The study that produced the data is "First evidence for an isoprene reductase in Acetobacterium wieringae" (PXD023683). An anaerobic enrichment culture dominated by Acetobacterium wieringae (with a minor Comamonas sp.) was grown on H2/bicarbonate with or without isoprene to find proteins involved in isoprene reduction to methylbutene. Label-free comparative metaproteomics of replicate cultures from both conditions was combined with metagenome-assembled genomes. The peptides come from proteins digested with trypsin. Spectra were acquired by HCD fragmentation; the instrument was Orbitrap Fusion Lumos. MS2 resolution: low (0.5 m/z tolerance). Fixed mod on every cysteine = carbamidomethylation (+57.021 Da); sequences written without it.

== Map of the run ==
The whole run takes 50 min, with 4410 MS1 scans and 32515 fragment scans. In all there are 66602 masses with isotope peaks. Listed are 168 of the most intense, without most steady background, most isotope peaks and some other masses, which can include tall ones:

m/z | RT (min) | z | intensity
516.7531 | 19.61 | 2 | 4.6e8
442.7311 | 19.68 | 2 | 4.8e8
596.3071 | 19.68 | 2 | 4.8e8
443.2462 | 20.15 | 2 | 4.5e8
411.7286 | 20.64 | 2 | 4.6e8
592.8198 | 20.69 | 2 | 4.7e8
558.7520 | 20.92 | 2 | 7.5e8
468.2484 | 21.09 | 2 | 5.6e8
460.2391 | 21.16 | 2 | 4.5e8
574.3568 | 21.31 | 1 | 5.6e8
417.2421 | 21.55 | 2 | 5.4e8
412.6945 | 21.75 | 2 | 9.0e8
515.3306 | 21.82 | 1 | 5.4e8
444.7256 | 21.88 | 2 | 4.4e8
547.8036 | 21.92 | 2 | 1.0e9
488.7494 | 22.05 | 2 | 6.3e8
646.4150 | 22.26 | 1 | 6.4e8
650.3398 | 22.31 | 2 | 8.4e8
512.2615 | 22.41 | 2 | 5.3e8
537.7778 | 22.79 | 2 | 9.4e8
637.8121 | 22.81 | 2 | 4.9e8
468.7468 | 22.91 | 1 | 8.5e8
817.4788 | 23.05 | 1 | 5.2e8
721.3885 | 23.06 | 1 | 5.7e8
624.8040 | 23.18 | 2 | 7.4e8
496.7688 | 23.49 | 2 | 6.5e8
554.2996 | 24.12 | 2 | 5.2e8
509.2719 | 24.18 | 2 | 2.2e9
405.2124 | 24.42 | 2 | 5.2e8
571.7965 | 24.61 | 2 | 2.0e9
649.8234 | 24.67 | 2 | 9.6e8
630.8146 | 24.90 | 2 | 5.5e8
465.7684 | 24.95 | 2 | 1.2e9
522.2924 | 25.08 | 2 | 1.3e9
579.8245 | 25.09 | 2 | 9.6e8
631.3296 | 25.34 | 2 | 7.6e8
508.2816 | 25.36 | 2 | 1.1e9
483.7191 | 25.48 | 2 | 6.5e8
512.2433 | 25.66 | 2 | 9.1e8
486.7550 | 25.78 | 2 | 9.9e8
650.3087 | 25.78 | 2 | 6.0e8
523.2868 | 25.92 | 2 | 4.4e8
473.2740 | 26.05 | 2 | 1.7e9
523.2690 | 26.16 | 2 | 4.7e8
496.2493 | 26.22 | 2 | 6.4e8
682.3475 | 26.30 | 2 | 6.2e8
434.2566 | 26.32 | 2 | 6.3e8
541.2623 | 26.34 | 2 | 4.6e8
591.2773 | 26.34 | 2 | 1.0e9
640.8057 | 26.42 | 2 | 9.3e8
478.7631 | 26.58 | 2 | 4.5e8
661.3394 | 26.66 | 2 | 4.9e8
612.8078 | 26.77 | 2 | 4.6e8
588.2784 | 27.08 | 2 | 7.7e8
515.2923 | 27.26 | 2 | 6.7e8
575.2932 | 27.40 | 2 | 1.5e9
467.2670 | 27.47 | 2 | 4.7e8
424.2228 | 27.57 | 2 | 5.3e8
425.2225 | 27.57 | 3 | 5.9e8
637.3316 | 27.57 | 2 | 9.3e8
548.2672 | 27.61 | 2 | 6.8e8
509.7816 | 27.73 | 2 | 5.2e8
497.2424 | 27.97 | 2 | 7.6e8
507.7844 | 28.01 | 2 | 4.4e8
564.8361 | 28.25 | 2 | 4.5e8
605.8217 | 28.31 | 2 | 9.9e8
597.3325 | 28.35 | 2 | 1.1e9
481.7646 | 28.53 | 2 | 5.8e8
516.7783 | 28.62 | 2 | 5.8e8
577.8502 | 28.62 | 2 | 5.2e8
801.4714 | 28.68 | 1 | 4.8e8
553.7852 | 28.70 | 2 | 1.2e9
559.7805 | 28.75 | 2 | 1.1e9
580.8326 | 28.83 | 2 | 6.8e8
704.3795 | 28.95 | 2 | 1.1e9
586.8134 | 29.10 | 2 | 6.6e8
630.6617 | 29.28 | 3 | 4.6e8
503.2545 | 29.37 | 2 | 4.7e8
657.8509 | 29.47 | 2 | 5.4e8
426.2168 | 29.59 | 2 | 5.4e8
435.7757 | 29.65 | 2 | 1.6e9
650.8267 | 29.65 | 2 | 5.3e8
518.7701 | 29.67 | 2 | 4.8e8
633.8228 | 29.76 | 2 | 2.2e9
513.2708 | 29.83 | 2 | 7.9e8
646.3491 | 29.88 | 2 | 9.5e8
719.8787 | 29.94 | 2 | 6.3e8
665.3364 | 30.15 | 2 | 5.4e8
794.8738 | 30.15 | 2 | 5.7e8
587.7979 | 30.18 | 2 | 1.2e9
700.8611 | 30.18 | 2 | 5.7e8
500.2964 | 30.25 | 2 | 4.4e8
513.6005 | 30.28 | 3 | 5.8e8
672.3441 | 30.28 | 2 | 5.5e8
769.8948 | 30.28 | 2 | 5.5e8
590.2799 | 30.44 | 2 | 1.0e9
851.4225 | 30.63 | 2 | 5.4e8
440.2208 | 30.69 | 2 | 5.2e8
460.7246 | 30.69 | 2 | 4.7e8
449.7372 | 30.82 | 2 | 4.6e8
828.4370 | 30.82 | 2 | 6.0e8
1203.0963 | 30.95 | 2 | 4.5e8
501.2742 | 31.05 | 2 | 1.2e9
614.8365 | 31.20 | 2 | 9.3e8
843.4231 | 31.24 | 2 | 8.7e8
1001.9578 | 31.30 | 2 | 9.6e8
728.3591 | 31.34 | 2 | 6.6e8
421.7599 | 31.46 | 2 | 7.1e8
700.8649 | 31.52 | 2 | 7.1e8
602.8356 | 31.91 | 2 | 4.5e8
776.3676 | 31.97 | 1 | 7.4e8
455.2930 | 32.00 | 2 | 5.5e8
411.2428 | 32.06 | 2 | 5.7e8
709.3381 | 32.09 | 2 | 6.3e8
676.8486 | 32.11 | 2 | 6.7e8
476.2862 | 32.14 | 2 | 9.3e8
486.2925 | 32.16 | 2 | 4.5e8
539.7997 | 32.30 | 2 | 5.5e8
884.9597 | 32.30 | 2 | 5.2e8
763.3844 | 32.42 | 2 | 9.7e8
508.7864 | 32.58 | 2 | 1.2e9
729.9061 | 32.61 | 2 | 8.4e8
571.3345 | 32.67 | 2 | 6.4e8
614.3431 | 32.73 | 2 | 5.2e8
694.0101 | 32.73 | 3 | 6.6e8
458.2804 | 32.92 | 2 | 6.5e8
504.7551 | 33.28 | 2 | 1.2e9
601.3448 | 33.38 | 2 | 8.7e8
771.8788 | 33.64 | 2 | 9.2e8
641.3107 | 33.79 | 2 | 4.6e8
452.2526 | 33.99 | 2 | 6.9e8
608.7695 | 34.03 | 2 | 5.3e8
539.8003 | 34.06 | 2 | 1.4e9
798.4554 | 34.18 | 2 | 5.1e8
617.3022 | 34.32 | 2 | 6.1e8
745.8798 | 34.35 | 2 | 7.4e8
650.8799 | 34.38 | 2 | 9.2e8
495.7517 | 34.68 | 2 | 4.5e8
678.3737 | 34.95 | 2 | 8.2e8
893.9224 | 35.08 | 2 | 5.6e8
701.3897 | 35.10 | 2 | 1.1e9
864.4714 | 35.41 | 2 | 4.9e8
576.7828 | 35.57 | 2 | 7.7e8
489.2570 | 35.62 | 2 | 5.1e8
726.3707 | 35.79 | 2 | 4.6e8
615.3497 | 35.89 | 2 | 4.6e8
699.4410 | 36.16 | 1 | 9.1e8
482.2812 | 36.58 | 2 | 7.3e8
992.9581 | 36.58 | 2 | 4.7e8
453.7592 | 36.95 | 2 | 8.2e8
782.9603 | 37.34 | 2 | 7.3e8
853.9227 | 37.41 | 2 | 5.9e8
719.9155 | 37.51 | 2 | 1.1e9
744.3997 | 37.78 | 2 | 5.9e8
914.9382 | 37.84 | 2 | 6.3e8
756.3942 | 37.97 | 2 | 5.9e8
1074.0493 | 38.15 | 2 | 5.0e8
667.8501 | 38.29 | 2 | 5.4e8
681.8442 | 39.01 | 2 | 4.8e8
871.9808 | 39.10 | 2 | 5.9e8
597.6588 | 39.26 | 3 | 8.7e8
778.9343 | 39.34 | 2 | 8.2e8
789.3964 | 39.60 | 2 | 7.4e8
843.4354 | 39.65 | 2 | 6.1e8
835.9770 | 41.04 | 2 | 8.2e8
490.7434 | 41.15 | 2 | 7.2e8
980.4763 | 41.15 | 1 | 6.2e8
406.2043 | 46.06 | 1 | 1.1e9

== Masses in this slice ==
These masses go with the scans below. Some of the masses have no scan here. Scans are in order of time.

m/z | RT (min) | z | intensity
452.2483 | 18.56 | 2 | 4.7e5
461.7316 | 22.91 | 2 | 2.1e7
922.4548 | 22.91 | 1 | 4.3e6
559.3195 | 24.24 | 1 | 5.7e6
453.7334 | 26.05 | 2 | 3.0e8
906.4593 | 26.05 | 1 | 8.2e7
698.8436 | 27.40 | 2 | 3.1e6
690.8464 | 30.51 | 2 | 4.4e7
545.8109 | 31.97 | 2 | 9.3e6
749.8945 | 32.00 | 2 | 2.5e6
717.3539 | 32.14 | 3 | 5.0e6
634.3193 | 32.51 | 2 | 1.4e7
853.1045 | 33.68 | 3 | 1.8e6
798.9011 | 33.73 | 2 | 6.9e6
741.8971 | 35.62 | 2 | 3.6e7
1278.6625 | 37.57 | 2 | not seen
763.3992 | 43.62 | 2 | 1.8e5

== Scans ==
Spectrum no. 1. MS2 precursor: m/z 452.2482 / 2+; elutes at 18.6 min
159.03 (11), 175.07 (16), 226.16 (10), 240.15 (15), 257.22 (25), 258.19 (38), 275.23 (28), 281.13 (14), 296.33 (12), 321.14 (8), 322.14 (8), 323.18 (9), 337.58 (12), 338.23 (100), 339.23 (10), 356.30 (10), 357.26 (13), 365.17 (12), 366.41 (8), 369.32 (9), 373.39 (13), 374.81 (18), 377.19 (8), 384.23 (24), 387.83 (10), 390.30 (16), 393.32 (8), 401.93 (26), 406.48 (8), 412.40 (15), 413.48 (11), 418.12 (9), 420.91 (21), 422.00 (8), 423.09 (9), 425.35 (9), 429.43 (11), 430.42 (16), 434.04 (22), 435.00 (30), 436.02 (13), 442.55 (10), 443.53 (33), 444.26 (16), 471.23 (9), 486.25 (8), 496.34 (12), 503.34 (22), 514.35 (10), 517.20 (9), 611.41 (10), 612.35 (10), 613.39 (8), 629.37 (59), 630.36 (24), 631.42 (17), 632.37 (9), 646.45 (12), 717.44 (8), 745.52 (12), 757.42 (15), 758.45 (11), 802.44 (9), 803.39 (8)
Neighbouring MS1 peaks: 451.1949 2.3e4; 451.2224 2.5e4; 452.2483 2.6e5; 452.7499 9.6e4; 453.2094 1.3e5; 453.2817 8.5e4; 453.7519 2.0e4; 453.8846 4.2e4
Interpretation: TGNKLDQK (very high, 99%)
What each peak is:
159.03 11 b2
175.07 16 unknown
226.16 10 unknown
240.15 15 unknown
257.22 25 y2-18
258.19 38 unknown
275.23 28 y2
281.13 14 unknown
296.33 12 unknown
321.14 8 unknown
322.14 8 unknown
323.18 9 unknown
337.58 12 unknown
338.23 100 unknown
339.23 10 unknown
356.30 10 unknown
357.26 13 unknown
365.17 12 unknown
366.41 8 unknown
369.32 9 unknown
373.39 13 unknown
374.81 18 unknown
377.19 8 unknown
384.23 24 b4-17
387.83 10 unknown
390.30 16 y3
393.32 8 unknown
401.93 26 y7^2+
406.48 8 unknown
412.40 15 unknown
413.48 11 unknown
418.12 9 unknown
420.91 21 unknown
422.00 8 unknown
423.09 9 unknown
425.35 9 unknown
429.43 11 unknown
430.42 16 unknown
434.04 22 unknown
435.00 30 unknown
436.02 13 unknown
442.55 10 unknown
443.53 33 prec-18^2+
444.26 16 unknown
471.23 9 unknown
486.25 8 unknown
496.34 12 b5-18
503.34 22 y4
514.35 10 b5
517.20 9 unknown
611.41 10 unknown
612.35 10 unknown
613.39 8 unknown
629.37 59 b6
630.36 24 b6 iso1
631.42 17 y5
632.37 9 y5 iso1
646.45 12 unknown
717.44 8 unknown
745.52 12 y6
757.42 15 b7
758.45 11 unknown
802.44 9 y7
803.39 8 unknown

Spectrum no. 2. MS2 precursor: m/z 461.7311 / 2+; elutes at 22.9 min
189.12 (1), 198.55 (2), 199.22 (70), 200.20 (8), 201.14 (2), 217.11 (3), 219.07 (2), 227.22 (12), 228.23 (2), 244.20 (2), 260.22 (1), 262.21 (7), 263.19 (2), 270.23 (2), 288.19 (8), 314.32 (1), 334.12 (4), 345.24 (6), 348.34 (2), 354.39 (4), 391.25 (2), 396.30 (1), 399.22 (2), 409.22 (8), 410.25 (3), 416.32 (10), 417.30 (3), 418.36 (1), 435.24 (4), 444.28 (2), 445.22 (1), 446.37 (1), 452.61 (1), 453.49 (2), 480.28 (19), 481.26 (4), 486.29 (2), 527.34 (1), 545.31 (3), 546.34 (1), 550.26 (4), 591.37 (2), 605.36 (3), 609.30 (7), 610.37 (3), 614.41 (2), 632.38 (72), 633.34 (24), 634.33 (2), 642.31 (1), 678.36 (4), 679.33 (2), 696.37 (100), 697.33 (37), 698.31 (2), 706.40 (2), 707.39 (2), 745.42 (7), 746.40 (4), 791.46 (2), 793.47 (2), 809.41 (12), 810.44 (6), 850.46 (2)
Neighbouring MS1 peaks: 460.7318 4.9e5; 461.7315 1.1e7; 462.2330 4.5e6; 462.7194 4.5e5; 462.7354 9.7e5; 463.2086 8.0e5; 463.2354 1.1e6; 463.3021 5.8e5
Interpretation: LISEAM[Oxidation]DK (very high, 99%)
What each peak is:
189.12 1 unknown
198.55 2 unknown
199.22 70 a2
200.20 8 unknown
201.14 2 unknown
217.11 3 unknown
219.07 2 unknown
227.22 12 b2
228.23 2 unknown
244.20 2 unknown
260.22 1 unknown
262.21 7 y2
263.19 2 unknown
270.23 2 unknown
288.19 8 unknown
314.32 1 unknown
334.12 4 unknown
345.24 6 unknown
348.34 2 unknown
354.39 4 unknown
391.25 2 unknown
396.30 1 unknown
399.22 2 unknown
409.22 8 y3
410.25 3 y3 iso1
416.32 10 unknown
417.30 3 unknown
418.36 1 unknown
435.24 4 unknown
444.28 2 unknown
445.22 1 unknown
446.37 1 unknown
452.61 1 unknown
453.49 2 unknown
480.28 19 y4
481.26 4 y4 iso1
486.29 2 a5
527.34 1 unknown
545.31 3 unknown
546.34 1 unknown
550.26 4 unknown
591.37 2 unknown
605.36 3 unknown
609.30 7 y5
610.37 3 y5 iso1
614.41 2 unknown
632.38 72 unknown
633.34 24 unknown
634.33 2 unknown
642.31 1 unknown
678.36 4 y6-18
679.33 2 unknown
696.37 100 y6
697.33 37 y6 iso1
698.31 2 unknown
706.40 2 unknown
707.39 2 unknown
745.42 7 unknown
746.40 4 unknown
791.46 2 y7-18
793.47 2 unknown
809.41 12 y7
810.44 6 y7 iso1
850.46 2 unknown

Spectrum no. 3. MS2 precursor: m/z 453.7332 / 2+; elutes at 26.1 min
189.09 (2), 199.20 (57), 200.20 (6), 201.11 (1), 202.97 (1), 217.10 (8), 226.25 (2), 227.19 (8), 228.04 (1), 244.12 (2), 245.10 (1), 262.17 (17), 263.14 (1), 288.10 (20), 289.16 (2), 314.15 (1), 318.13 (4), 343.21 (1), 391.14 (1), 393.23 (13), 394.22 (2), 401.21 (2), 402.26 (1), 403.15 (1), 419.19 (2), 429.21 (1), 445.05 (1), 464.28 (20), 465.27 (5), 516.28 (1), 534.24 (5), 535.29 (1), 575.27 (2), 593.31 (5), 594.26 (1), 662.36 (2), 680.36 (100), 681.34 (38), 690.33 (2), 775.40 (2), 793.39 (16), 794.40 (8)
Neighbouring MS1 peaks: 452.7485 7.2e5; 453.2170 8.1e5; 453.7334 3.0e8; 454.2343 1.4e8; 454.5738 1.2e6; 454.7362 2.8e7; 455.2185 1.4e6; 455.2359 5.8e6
Compared with scan 2, this peptide measures about 16.00 Da lighter. The peaks in common include that scan's b2 and y2. Shifted by that mass: scan 2's y3 to 393.23, y4 to 464.28, y5 to 593.31, y6 to 680.36, y7 to 793.39.
Interpretation: LISEAMDK (very high, 99%)
What each peak is:
189.09 2 unknown
199.20 57 a2
200.20 6 unknown
201.11 1 unknown
202.97 1 unknown
217.10 8 unknown
226.25 2 unknown
227.19 8 b2
228.04 1 unknown
244.12 2 unknown
245.10 1 unknown
262.17 17 y2
263.14 1 unknown
288.10 20 y5-18^2+
289.16 2 unknown
314.15 1 unknown
318.13 4 unknown
343.21 1 unknown
391.14 1 unknown
393.23 13 y3
394.22 2 y3 iso1
401.21 2 unknown
402.26 1 unknown
403.15 1 unknown
419.19 2 unknown
429.21 1 unknown
445.05 1 unknown
464.28 20 y4
465.27 5 y4 iso1
516.28 1 unknown
534.24 5 unknown
535.29 1 unknown
575.27 2 unknown
593.31 5 y5
594.26 1 y5 iso1
662.36 2 y6-18
680.36 100 y6
681.34 38 y6 iso1
690.33 2 unknown
775.40 2 y7-18
793.39 16 y7
794.40 8 y7 iso1

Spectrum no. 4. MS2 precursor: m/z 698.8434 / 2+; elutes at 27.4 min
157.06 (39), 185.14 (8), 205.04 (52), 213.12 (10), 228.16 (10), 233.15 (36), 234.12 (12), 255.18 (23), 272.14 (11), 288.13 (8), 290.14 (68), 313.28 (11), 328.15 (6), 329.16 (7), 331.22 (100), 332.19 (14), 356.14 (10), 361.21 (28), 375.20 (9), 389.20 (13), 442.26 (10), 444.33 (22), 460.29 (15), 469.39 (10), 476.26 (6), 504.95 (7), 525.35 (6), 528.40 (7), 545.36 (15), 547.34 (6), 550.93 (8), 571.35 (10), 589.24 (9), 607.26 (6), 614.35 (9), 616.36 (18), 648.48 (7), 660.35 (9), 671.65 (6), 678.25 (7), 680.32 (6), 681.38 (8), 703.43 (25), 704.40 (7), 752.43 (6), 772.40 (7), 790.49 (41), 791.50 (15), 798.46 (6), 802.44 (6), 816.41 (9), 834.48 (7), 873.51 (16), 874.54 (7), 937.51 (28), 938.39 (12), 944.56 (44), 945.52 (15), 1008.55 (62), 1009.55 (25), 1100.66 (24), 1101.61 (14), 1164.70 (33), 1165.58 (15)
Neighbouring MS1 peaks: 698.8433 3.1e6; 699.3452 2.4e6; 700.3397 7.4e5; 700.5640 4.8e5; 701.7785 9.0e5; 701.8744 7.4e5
Interpretation: TMGVAM[Oxidation]SSATLPSK (very high, 99%)
What each peak is:
157.06 39 unknown
185.14 8 unknown
205.04 52 a2
213.12 10 unknown
228.16 10 unknown
233.15 36 b2
234.12 12 unknown
255.18 23 unknown
272.14 11 b3-18
288.13 8 unknown
290.14 68 b3
313.28 11 y3-18
328.15 6 unknown
329.16 7 unknown
331.22 100 y3
332.19 14 unknown
356.14 10 unknown
361.21 28 a4
375.20 9 unknown
389.20 13 b4
442.26 10 b5-18
444.33 22 y4
460.29 15 b5
469.39 10 y9^2+
476.26 6 unknown
504.95 7 y10^2+
525.35 6 unknown
528.40 7 y5-17
545.36 15 y5
547.34 6 unknown
550.93 8 unknown
571.35 10 unknown
589.24 9 b6-18
607.26 6 b6
614.35 9 unknown
616.36 18 y6
648.48 7 y13^2+
660.35 9 unknown
671.65 6 unknown
678.25 7 unknown
680.32 6 unknown
681.38 8 unknown
703.43 25 y7
704.40 7 y7 iso1
752.43 6 unknown
772.40 7 y8-18
790.49 41 y8
791.50 15 y8 iso1
798.46 6 unknown
802.44 6 unknown
816.41 9 unknown
834.48 7 b9-18
873.51 16 unknown
874.54 7 unknown
937.51 28 y9
938.39 12 y9 iso1
944.56 44 unknown
945.52 15 unknown
1008.55 62 y10
1009.55 25 y10 iso1
1100.66 24 unknown
1101.61 14 unknown
1164.70 33 y12
1165.58 15 y12 iso1

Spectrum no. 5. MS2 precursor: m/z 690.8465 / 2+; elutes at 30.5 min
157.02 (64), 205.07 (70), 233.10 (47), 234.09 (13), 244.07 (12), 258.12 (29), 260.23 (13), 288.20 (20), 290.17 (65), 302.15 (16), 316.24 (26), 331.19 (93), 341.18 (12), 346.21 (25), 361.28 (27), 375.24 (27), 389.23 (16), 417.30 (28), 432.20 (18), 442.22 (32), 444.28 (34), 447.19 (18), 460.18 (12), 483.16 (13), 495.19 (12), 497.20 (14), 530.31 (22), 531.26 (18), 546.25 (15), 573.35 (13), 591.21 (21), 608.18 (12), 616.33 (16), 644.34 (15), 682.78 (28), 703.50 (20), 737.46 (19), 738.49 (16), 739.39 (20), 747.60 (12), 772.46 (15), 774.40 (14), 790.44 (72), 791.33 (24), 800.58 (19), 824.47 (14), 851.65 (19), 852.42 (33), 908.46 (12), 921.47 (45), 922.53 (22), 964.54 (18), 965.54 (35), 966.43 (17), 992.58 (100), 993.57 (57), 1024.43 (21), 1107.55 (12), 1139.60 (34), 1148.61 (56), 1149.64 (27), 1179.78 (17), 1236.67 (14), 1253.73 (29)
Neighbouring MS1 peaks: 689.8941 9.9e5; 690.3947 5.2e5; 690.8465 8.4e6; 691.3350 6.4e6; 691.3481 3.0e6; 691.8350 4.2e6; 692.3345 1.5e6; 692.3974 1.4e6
Relative to scan 4, this peptide measures about 15.99 Da lighter. Recurring here: scan 4's b3, b4, b5, y3, y4, y6, y7 and y8. Shifted by that mass: scan 4's b6 to 591.21, y9 to 921.47, y10 to 992.58, y12 to 1148.61.
Interpretation: TMGVAMSSATLPSK (very high, 99%)
What each peak is:
157.02 64 unknown
205.07 70 a2
233.10 47 b2
234.09 13 unknown
244.07 12 unknown
258.12 29 unknown
260.23 13 unknown
288.20 20 unknown
290.17 65 b3
302.15 16 unknown
316.24 26 unknown
331.19 93 y3
341.18 12 unknown
346.21 25 unknown
361.28 27 a4
375.24 27 unknown
389.23 16 b4
417.30 28 unknown
432.20 18 a5
442.22 32 b5-18
444.28 34 y4
447.19 18 unknown
460.18 12 b5
483.16 13 unknown
495.19 12 unknown
497.20 14 unknown
530.31 22 unknown
531.26 18 unknown
546.25 15 y11^2+
573.35 13 b6-18
591.21 21 b6
608.18 12 unknown
616.33 16 y6
644.34 15 unknown
682.78 28 unknown
703.50 20 y7
737.46 19 unknown
738.49 16 unknown
739.39 20 unknown
747.60 12 unknown
772.46 15 y8-18
774.40 14 unknown
790.44 72 y8
791.33 24 y8 iso1
800.58 19 unknown
824.47 14 unknown
851.65 19 unknown
852.42 33 unknown
908.46 12 unknown
921.47 45 y9
922.53 22 y9 iso1
964.54 18 unknown
965.54 35 unknown
966.43 17 unknown
992.58 100 y10
993.57 57 y10 iso1
1024.43 21 unknown
1107.55 12 unknown
1139.60 34 unknown
1148.61 56 y12
1149.64 27 y12 iso1
1179.78 17 unknown
1236.67 14 unknown
1253.73 29 unknown

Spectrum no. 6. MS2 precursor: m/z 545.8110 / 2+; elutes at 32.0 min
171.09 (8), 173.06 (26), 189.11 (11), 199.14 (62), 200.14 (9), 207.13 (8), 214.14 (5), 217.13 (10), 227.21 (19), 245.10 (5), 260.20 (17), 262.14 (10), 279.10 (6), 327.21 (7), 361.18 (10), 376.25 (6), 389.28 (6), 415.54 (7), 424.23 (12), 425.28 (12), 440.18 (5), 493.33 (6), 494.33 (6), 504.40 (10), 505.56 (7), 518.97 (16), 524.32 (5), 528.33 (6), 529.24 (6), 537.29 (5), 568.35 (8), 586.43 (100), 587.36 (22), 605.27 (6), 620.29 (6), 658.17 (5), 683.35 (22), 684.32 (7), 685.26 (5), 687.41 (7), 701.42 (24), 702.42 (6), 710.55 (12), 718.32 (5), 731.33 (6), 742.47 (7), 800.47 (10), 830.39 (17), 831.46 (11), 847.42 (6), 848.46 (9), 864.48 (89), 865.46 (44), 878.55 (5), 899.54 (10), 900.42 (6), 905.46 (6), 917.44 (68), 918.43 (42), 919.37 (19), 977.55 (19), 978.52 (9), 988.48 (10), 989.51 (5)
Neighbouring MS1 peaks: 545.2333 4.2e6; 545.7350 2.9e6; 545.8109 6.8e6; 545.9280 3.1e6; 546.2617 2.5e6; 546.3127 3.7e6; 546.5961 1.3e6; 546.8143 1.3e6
Interpretation: LLYDPQTLK (very high, 98%)
What each peak is:
171.09 8 unknown
173.06 26 unknown
189.11 11 unknown
199.14 62 a2
200.14 9 unknown
207.13 8 unknown
214.14 5 unknown
217.13 10 unknown
227.21 19 b2
245.10 5 unknown
260.20 17 y2
262.14 10 unknown
279.10 6 unknown
327.21 7 unknown
361.18 10 y3
376.25 6 unknown
389.28 6 unknown
415.54 7 unknown
424.23 12 unknown
425.28 12 unknown
440.18 5 unknown
493.33 6 unknown
494.33 6 unknown
504.40 10 unknown
505.56 7 unknown
518.97 16 unknown
524.32 5 unknown
528.33 6 unknown
529.24 6 unknown
537.29 5 unknown
568.35 8 y5-18
586.43 100 y5
587.36 22 y5 iso1
605.27 6 unknown
620.29 6 unknown
658.17 5 unknown
683.35 22 y6-18
684.32 7 unknown
685.26 5 unknown
687.41 7 unknown
701.42 24 y6
702.42 6 unknown
710.55 12 unknown
718.32 5 unknown
731.33 6 unknown
742.47 7 unknown
800.47 10 unknown
830.39 17 unknown
831.46 11 b7
847.42 6 y7-17
848.46 9 unknown
864.48 89 y7
865.46 44 y7 iso1
878.55 5 unknown
899.54 10 unknown
900.42 6 unknown
905.46 6 unknown
917.44 68 unknown
918.43 42 unknown
919.37 19 unknown
977.55 19 y8
978.52 9 y8 iso1
988.48 10 unknown
989.51 5 unknown

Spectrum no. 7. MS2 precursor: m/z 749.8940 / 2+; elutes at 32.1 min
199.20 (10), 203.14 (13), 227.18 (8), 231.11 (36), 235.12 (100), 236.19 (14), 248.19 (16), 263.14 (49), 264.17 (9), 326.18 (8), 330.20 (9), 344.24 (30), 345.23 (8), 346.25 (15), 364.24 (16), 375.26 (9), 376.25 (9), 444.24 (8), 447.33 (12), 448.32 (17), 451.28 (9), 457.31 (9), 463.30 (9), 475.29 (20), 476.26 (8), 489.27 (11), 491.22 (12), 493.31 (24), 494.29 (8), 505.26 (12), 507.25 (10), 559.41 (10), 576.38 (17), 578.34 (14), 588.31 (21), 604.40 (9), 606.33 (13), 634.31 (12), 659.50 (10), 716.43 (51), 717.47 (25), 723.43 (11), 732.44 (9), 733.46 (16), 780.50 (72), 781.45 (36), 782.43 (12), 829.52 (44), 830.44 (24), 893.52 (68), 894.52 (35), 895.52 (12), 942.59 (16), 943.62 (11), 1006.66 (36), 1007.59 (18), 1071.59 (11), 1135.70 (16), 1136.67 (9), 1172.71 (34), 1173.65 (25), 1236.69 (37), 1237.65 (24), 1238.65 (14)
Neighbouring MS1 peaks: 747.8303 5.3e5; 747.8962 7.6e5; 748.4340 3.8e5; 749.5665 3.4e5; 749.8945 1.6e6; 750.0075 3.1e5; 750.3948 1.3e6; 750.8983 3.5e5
Interpretation: YVTEIIGM[Oxidation]QSITK (very high, 99%)
What each peak is:
199.20 10 unknown
203.14 13 unknown
227.18 8 unknown
231.11 36 unknown
235.12 100 a2
236.19 14 unknown
248.19 16 y2
263.14 49 b2
264.17 9 unknown
326.18 8 unknown
330.20 9 unknown
344.24 30 y3-17
345.23 8 unknown
346.25 15 b3-18
364.24 16 b3
375.26 9 unknown
376.25 9 unknown
444.24 8 unknown
447.33 12 y8^2+
448.32 17 y4
451.28 9 unknown
457.31 9 unknown
463.30 9 unknown
475.29 20 b4-18
476.26 8 unknown
489.27 11 unknown
491.22 12 unknown
493.31 24 b4
494.29 8 b4 iso1
505.26 12 unknown
507.25 10 unknown
559.41 10 y5-17 or y10-18^2+
576.38 17 y5
578.34 14 a5
588.31 21 b5-18
604.40 9 unknown
606.33 13 b5
634.31 12 unknown
659.50 10 unknown
716.43 51 unknown
717.47 25 unknown
723.43 11 y6
732.44 9 unknown
733.46 16 unknown
780.50 72 y7
781.45 36 y7 iso1
782.43 12 unknown
829.52 44 unknown
830.44 24 unknown
893.52 68 y8
894.52 35 y8 iso1
895.52 12 unknown
942.59 16 unknown
943.62 11 unknown
1006.66 36 y9
1007.59 18 y9 iso1
1071.59 11 unknown
1135.70 16 y10
1136.67 9 y10 iso1
1172.71 34 unknown
1173.65 25 unknown
1236.69 37 y11
1237.65 24 y11 iso1
1238.65 14 unknown

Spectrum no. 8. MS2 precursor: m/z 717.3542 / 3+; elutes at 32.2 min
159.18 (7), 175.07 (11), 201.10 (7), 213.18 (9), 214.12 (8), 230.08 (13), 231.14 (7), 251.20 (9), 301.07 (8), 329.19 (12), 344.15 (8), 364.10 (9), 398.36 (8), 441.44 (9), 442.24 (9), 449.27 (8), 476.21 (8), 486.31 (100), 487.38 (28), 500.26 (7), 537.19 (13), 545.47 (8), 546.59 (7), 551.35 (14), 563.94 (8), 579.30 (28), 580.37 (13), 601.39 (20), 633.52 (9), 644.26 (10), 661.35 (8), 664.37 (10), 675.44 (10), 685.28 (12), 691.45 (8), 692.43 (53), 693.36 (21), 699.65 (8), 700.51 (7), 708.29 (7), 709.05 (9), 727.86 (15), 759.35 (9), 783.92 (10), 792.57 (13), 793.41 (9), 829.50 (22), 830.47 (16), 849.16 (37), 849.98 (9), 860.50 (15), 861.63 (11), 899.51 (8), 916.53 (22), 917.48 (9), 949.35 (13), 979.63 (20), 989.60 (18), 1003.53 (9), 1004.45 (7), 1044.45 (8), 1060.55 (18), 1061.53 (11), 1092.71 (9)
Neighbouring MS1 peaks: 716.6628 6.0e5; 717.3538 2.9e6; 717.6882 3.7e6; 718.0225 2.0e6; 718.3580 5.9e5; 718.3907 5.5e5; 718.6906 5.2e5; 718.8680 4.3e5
Interpretation: DNVLHLPAETGSSNNDPTIR (very high, 99%)
What each peak is:
159.18 7 unknown
175.07 11 y1
201.10 7 unknown
213.18 9 unknown
214.12 8 unknown
230.08 13 b2
231.14 7 unknown
251.20 9 unknown
301.07 8 unknown
329.19 12 b3
344.15 8 unknown
364.10 9 unknown
398.36 8 unknown
441.44 9 unknown
442.24 9 b4
449.27 8 unknown
476.21 8 unknown
486.31 100 y4
487.38 28 y4 iso1
500.26 7 unknown
537.19 13 unknown
545.47 8 unknown
546.59 7 unknown
551.35 14 a5
563.94 8 unknown
579.30 28 b5
580.37 13 b5 iso1
601.39 20 y5
633.52 9 unknown
644.26 10 unknown
661.35 8 b13^2+
664.37 10 a6
675.44 10 b6-17
685.28 12 unknown
691.45 8 unknown
692.43 53 b6
693.36 21 b6 iso1
699.65 8 unknown
700.51 7 unknown
708.29 7 unknown
709.05 9 unknown
727.86 15 unknown
759.35 9 unknown
783.92 10 unknown
792.57 13 unknown
793.41 9 unknown
829.50 22 y7
830.47 16 unknown
849.16 37 unknown
849.98 9 unknown
860.50 15 b8
861.63 11 unknown
899.51 8 y8-17
916.53 22 y8
917.48 9 y8 iso1
949.35 13 unknown
979.63 20 b19-18^2+
989.60 18 b9
1003.53 9 y9
1004.45 7 y9 iso1
1044.45 8 unknown
1060.55 18 y10
1061.53 11 y10 iso1
1092.71 9 unknown

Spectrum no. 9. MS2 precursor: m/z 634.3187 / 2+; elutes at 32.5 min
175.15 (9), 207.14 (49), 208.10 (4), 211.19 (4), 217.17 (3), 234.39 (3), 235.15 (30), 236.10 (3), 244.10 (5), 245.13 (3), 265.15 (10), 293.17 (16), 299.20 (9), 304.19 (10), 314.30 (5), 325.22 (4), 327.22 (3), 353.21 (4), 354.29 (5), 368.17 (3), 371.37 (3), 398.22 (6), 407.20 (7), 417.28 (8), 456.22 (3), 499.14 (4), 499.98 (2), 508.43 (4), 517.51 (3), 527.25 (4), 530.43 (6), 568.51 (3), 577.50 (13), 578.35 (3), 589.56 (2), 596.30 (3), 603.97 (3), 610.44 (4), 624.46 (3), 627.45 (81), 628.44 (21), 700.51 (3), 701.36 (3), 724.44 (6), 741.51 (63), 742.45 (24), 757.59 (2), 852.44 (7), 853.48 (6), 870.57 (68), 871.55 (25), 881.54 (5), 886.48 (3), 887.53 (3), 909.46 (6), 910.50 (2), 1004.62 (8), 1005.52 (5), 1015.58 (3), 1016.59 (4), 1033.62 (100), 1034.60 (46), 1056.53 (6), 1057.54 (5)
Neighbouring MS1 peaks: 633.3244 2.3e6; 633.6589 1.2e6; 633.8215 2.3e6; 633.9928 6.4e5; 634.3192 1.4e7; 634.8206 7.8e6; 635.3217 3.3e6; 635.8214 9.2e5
Interpretation: AYYENPLIER (very high, 99%)
What each peak is:
175.15 9 y1
207.14 49 a2
208.10 4 unknown
211.19 4 unknown
217.17 3 b2-18
234.39 3 unknown
235.15 30 b2
236.10 3 unknown
244.10 5 unknown
245.13 3 unknown
265.15 10 unknown
293.17 16 unknown
299.20 9 unknown
304.19 10 y2
314.30 5 y5^2+
325.22 4 unknown
327.22 3 unknown
353.21 4 unknown
354.29 5 unknown
368.17 3 unknown
371.37 3 unknown
398.22 6 b3
407.20 7 unknown
417.28 8 y3
456.22 3 unknown
499.14 4 unknown
499.98 2 unknown
508.43 4 unknown
517.51 3 unknown
527.25 4 b4
530.43 6 y4
568.51 3 unknown
577.50 13 unknown
578.35 3 unknown
589.56 2 unknown
596.30 3 unknown
603.97 3 unknown
610.44 4 y5-17
624.46 3 unknown
627.45 81 y5
628.44 21 y5 iso1
700.51 3 unknown
701.36 3 unknown
724.44 6 y6-17
741.51 63 y6
742.45 24 y6 iso1
757.59 2 unknown
852.44 7 y7-18
853.48 6 unknown
870.57 68 y7
871.55 25 y7 iso1
881.54 5 unknown
886.48 3 unknown
887.53 3 unknown
909.46 6 unknown
910.50 2 unknown
1004.62 8 unknown
1005.52 5 unknown
1015.58 3 y8-18
1016.59 4 y8-17
1033.62 100 y8
1034.60 46 y8 iso1
1056.53 6 unknown
1057.54 5 unknown

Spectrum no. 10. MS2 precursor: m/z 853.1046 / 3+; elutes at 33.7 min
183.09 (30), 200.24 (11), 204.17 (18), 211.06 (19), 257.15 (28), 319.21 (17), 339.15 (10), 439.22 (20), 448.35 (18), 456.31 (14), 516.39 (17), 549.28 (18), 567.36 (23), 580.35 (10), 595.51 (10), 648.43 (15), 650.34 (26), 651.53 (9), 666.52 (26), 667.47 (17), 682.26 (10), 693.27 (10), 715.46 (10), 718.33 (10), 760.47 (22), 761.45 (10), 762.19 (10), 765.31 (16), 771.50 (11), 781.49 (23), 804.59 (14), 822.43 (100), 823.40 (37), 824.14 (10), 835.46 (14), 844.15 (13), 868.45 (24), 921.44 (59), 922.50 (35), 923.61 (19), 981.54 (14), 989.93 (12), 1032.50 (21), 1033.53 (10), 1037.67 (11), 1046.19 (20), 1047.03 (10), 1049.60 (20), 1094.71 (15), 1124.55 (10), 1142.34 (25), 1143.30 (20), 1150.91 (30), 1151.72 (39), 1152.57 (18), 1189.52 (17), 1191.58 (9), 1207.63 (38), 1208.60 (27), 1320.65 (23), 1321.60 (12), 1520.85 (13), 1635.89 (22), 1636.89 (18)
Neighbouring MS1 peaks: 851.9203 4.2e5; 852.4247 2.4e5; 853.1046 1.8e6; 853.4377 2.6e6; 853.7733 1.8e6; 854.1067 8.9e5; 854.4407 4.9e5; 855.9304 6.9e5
Interpretation: GAQPIIDKVN[Deamidated]SILGTQVGDTTEDGK (high, 95%)
What each peak is:
183.09 30 unknown
200.24 11 unknown
204.17 18 y2
211.06 19 unknown
257.15 28 b3
319.21 17 y3
339.15 10 unknown
439.22 20 unknown
448.35 18 y4
456.31 14 unknown
516.39 17 unknown
549.28 18 y5
567.36 23 unknown
580.35 10 b6
595.51 10 y12-18^2+
648.43 15 unknown
650.34 26 y6
651.53 9 y6 iso1
666.52 26 unknown
667.47 17 unknown
682.26 10 unknown
693.27 10 unknown
715.46 10 unknown
718.33 10 unknown
760.47 22 unknown
761.45 10 unknown
762.19 10 unknown
765.31 16 y7
771.50 11 unknown
781.49 23 unknown
804.59 14 unknown
822.43 100 y8
823.40 37 y8 iso1
824.14 10 unknown
835.46 14 unknown
844.15 13 unknown
868.45 24 unknown
921.44 59 y9
922.50 35 unknown
923.61 19 unknown
981.54 14 unknown
989.93 12 y19^2+
1032.50 21 y10-17
1033.53 10 y10-17 iso1
1037.67 11 b10
1046.19 20 y20^2+
1047.03 10 unknown
1049.60 20 y10
1094.71 15 unknown
1124.55 10 b11
1142.34 25 unknown
1143.30 20 unknown
1150.91 30 y22^2+
1151.72 39 unknown
1152.57 18 unknown
1189.52 17 y12-18
1191.58 9 unknown
1207.63 38 y12
1208.60 27 y12 iso1
1320.65 23 y13
1321.60 12 y13 iso1
1520.85 13 y15
1635.89 22 y16
1636.89 18 unknown

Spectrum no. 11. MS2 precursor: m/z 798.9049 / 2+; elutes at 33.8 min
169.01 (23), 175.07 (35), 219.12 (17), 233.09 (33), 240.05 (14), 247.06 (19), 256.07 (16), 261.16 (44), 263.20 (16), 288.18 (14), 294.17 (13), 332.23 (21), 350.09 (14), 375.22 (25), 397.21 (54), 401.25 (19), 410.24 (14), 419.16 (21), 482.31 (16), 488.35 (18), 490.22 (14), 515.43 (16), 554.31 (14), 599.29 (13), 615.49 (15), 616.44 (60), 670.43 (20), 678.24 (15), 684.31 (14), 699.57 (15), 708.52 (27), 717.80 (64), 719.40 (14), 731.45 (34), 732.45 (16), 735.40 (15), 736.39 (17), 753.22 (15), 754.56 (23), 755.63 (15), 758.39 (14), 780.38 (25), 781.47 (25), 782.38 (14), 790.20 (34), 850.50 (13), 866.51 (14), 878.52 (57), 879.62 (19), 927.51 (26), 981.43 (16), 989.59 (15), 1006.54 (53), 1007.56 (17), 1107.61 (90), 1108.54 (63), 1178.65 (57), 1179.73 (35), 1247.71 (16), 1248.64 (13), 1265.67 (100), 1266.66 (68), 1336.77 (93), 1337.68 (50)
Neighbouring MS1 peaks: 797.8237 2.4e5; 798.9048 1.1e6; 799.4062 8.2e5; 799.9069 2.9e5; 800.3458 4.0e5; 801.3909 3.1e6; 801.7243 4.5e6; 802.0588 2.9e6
Interpretation: YPASATQFDQISIR (very high, 99%)
What each peak is:
169.01 23 unknown
175.07 35 y1
219.12 17 unknown
233.09 33 a2
240.05 14 unknown
247.06 19 unknown
256.07 16 unknown
261.16 44 b2
263.20 16 unknown
288.18 14 y2
294.17 13 unknown
332.23 21 b3
350.09 14 unknown
375.22 25 y3
397.21 54 unknown
401.25 19 b4-18
410.24 14 unknown
419.16 21 b4
482.31 16 unknown
488.35 18 y4
490.22 14 b5
515.43 16 unknown
554.31 14 y9^2+
599.29 13 y5-17
615.49 15 unknown
616.44 60 y5
670.43 20 unknown
678.24 15 unknown
684.31 14 unknown
699.57 15 unknown
708.52 27 unknown
717.80 64 y13^2+
719.40 14 b7
731.45 34 y6
732.45 16 y6 iso1
735.40 15 unknown
736.39 17 unknown
753.22 15 unknown
754.56 23 unknown
755.63 15 unknown
758.39 14 unknown
780.38 25 unknown
781.47 25 unknown
782.38 14 unknown
790.20 34 prec-18^2+
850.50 13 unknown
866.51 14 b8
878.52 57 y7
879.62 19 y7 iso1
927.51 26 unknown
981.43 16 b9
989.59 15 unknown
1006.54 53 y8
1007.56 17 y8 iso1
1107.61 90 y9
1108.54 63 y9 iso1
1178.65 57 y10
1179.73 35 y10 iso1
1247.71 16 y11-18
1248.64 13 unknown
1265.67 100 y11
1266.66 68 y11 iso1
1336.77 93 y12
1337.68 50 y12 iso1

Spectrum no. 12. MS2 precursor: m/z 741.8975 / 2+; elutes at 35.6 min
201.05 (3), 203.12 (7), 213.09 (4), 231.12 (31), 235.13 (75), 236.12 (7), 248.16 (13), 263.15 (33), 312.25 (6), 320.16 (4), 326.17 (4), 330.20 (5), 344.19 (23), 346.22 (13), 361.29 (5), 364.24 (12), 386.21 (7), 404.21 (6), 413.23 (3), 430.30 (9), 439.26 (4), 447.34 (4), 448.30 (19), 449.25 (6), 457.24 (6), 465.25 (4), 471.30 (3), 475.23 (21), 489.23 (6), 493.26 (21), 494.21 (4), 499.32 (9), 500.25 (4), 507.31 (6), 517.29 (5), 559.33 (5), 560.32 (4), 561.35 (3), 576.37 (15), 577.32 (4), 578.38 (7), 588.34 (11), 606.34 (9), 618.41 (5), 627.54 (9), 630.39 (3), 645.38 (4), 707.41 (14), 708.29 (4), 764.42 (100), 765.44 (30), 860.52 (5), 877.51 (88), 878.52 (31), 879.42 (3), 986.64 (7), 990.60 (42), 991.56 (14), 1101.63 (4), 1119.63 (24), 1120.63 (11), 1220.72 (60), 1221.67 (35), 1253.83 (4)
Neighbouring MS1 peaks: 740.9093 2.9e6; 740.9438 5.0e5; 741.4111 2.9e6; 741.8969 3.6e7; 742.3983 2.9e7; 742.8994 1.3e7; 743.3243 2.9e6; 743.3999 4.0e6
Relative to scan 7, the neutral mass is about 15.99 Da lighter. Shared peaks include scan 7's b2, b3, b4, b5, y2, y4 and y5. Moved by the same mass, divided by the ion's charge: that scan's y6 to 707.41, y7 to 764.42, y8 to 877.51, y8^2+ to 439.26, y9 to 990.60.
Interpretation: YVTEIIGMQSITK (very high, 99%)
What each peak is:
201.05 3 unknown
203.12 7 unknown
213.09 4 unknown
231.12 31 y2-17
235.13 75 a2
236.12 7 unknown
248.16 13 y2
263.15 33 b2
312.25 6 unknown
320.16 4 unknown
326.17 4 unknown
330.20 5 unknown
344.19 23 y3-17
346.22 13 b3-18
361.29 5 y3
364.24 12 b3
386.21 7 unknown
404.21 6 unknown
413.23 3 unknown
430.30 9 y4-18 or y8-18^2+
439.26 4 y8^2+
447.34 4 unknown
448.30 19 y4
449.25 6 y4 iso1
457.24 6 unknown
465.25 4 a4
471.30 3 unknown
475.23 21 b4-18
489.23 6 unknown
493.26 21 b4
494.21 4 b4 iso1
499.32 9 unknown
500.25 4 unknown
507.31 6 unknown
517.29 5 unknown
559.33 5 y5-17
560.32 4 unknown
561.35 3 unknown
576.37 15 y5
577.32 4 y5 iso1
578.38 7 a5
588.34 11 b5-18
606.34 9 b5
618.41 5 unknown
627.54 9 unknown
630.39 3 unknown
645.38 4 unknown
707.41 14 y6
708.29 4 y6 iso1
764.42 100 y7
765.44 30 y7 iso1
860.52 5 y8-17
877.51 88 y8
878.52 31 y8 iso1
879.42 3 unknown
986.64 7 unknown
990.60 42 y9
991.56 14 y9 iso1
1101.63 4 y10-18
1119.63 24 y10
1120.63 11 y10 iso1
1220.72 60 y11
1221.67 35 y11 iso1
1253.83 4 unknown

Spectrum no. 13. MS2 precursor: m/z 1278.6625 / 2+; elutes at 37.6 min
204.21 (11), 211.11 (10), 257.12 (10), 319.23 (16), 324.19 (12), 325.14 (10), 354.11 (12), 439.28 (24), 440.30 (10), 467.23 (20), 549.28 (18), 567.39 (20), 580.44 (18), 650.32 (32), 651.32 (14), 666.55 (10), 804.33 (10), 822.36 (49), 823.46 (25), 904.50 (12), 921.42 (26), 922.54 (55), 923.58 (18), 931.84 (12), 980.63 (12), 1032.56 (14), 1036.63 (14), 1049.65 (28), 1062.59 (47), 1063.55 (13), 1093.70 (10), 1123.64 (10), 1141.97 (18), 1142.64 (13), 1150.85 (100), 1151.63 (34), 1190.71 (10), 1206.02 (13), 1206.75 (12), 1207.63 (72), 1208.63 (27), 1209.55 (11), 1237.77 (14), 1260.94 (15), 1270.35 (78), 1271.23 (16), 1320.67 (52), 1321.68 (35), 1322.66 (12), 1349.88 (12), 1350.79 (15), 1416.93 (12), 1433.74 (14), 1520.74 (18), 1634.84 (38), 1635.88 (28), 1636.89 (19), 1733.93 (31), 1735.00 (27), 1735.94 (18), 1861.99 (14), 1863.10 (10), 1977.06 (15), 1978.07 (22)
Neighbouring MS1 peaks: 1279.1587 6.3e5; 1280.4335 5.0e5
Against scan 10, this peptide measures about 0.98 Da lighter. The peaks in common include scan 10's y6, y8, y9, y10, y12, y13, y15 and y22^2+.
Interpretation: GAQPIIDKVNSILGTQVGDTTEDGK (very high, 99%)
What each peak is:
204.21 11 y2
211.11 10 unknown
257.12 10 b3
319.23 16 y3
324.19 12 unknown
325.14 10 unknown
354.11 12 b4
439.28 24 a5
440.30 10 unknown
467.23 20 b5
549.28 18 y5
567.39 20 unknown
580.44 18 b6
650.32 32 y6
651.32 14 y6 iso1
666.55 10 unknown
804.33 10 y8-18
822.36 49 y8
823.46 25 b8
904.50 12 b9-18
921.42 26 y9
922.54 55 b9
923.58 18 b9 iso1
931.84 12 y18^2+
980.63 12 unknown
1032.56 14 y10-17
1036.63 14 b10
1049.65 28 y10
1062.59 47 unknown
1063.55 13 unknown
1093.70 10 unknown
1123.64 10 b11
1141.97 18 unknown
1142.64 13 unknown
1150.85 100 y22^2+
1151.63 34 unknown
1190.71 10 unknown
1206.02 13 unknown
1206.75 12 unknown
1207.63 72 y12
1208.63 27 y12 iso1
1209.55 11 unknown
1237.77 14 unknown
1260.94 15 unknown
1270.35 78 unknown
1271.23 16 unknown
1320.67 52 y13
1321.68 35 y13 iso1
1322.66 12 unknown
1349.88 12 b13
1350.79 15 unknown
1416.93 12 unknown
1433.74 14 y14
1520.74 18 y15
1634.84 38 y16
1635.88 28 unknown
1636.89 19 unknown
1733.93 31 y17
1735.00 27 b17
1735.94 18 b17 iso1
1861.99 14 y18
1863.10 10 y18 iso1
1977.06 15 y19
1978.07 22 y19 iso1

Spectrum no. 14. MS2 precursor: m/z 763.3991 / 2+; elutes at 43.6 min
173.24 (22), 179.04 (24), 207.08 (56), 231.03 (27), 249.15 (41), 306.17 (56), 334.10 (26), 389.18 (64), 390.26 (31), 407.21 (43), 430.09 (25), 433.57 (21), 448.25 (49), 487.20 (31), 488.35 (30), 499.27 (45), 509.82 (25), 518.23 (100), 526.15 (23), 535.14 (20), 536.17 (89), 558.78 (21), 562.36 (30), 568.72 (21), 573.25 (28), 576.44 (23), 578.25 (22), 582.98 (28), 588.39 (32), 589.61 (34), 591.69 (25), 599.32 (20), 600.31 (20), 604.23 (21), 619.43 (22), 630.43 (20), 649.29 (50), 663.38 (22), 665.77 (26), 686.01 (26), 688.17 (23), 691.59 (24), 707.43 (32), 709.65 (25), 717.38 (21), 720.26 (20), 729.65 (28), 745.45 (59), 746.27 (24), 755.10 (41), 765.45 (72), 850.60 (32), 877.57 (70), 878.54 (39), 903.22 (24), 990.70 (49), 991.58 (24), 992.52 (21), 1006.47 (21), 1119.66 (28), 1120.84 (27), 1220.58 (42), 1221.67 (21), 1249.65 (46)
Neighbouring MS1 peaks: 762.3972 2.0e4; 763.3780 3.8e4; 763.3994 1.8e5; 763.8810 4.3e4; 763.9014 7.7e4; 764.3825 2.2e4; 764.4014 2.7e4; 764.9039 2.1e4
Relative to scan 12, the neutral mass is about 43.00 Da heavier. Shared peaks include that scan's y4, y5, y6, y8, y9, y10 and y11. Moved by the same mass: that scan's b2 to 306.17, b3 to 407.21, b4 to 536.17, b5 to 649.29.
Interpretation: [Carbamyl]-YVTEIIGMQSITK (high, 90%)
What each peak is:
173.24 22 unknown
179.04 24 a1
207.08 56 b1
231.03 27 unknown
249.15 41 unknown
306.17 56 b2
334.10 26 unknown
389.18 64 b3-18
390.26 31 unknown
407.21 43 b3
430.09 25 unknown
433.57 21 unknown
448.25 49 y4
487.20 31 unknown
488.35 30 unknown
499.27 45 unknown
509.82 25 unknown
518.23 100 b4-18
526.15 23 unknown
535.14 20 unknown
536.17 89 b4
558.78 21 unknown
562.36 30 unknown
568.72 21 unknown
573.25 28 unknown
576.44 23 y5
578.25 22 unknown
582.98 28 unknown
588.39 32 unknown
589.61 34 unknown
591.69 25 unknown
599.32 20 unknown
600.31 20 unknown
604.23 21 unknown
619.43 22 unknown
630.43 20 unknown
649.29 50 b5
663.38 22 unknown
665.77 26 unknown
686.01 26 unknown
688.17 23 unknown
691.59 24 unknown
707.43 32 y6
709.65 25 unknown
717.38 21 unknown
720.26 20 unknown
729.65 28 unknown
745.45 59 unknown
746.27 24 unknown
755.10 41 unknown
765.45 72 unknown
850.60 32 unknown
877.57 70 y8
878.54 39 y8 iso1
903.22 24 unknown
990.70 49 y9
991.58 24 y9 iso1
992.52 21 unknown
1006.47 21 unknown
1119.66 28 y10
1120.84 27 unknown
1220.58 42 y11
1221.67 21 y11 iso1
1249.65 46 unknown

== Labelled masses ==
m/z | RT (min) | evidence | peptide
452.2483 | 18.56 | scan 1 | TGNKLDQK
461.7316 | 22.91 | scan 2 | LISEAM[Oxidation]DK
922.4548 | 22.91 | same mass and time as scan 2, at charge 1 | LISEAM[Oxidation]DK
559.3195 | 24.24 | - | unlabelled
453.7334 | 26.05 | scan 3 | LISEAMDK
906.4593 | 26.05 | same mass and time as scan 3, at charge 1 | LISEAMDK
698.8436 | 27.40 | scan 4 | TMGVAM[Oxidation]SSATLPSK
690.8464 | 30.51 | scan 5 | TMGVAMSSATLPSK
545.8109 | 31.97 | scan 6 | LLYDPQTLK
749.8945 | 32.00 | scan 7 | YVTEIIGM[Oxidation]QSITK
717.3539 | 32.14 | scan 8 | DNVLHLPAETGSSNNDPTIR
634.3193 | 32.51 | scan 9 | AYYENPLIER
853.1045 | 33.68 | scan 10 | GAQPIIDKVN[Deamidated]SILGTQVGDTTEDGK
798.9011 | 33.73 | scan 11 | YPASATQFDQISIR
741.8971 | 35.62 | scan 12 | YVTEIIGMQSITK
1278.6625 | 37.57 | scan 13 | GAQPIIDKVNSILGTQVGDTTEDGK
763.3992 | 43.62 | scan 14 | [Carbamyl]-YVTEIIGMQSITK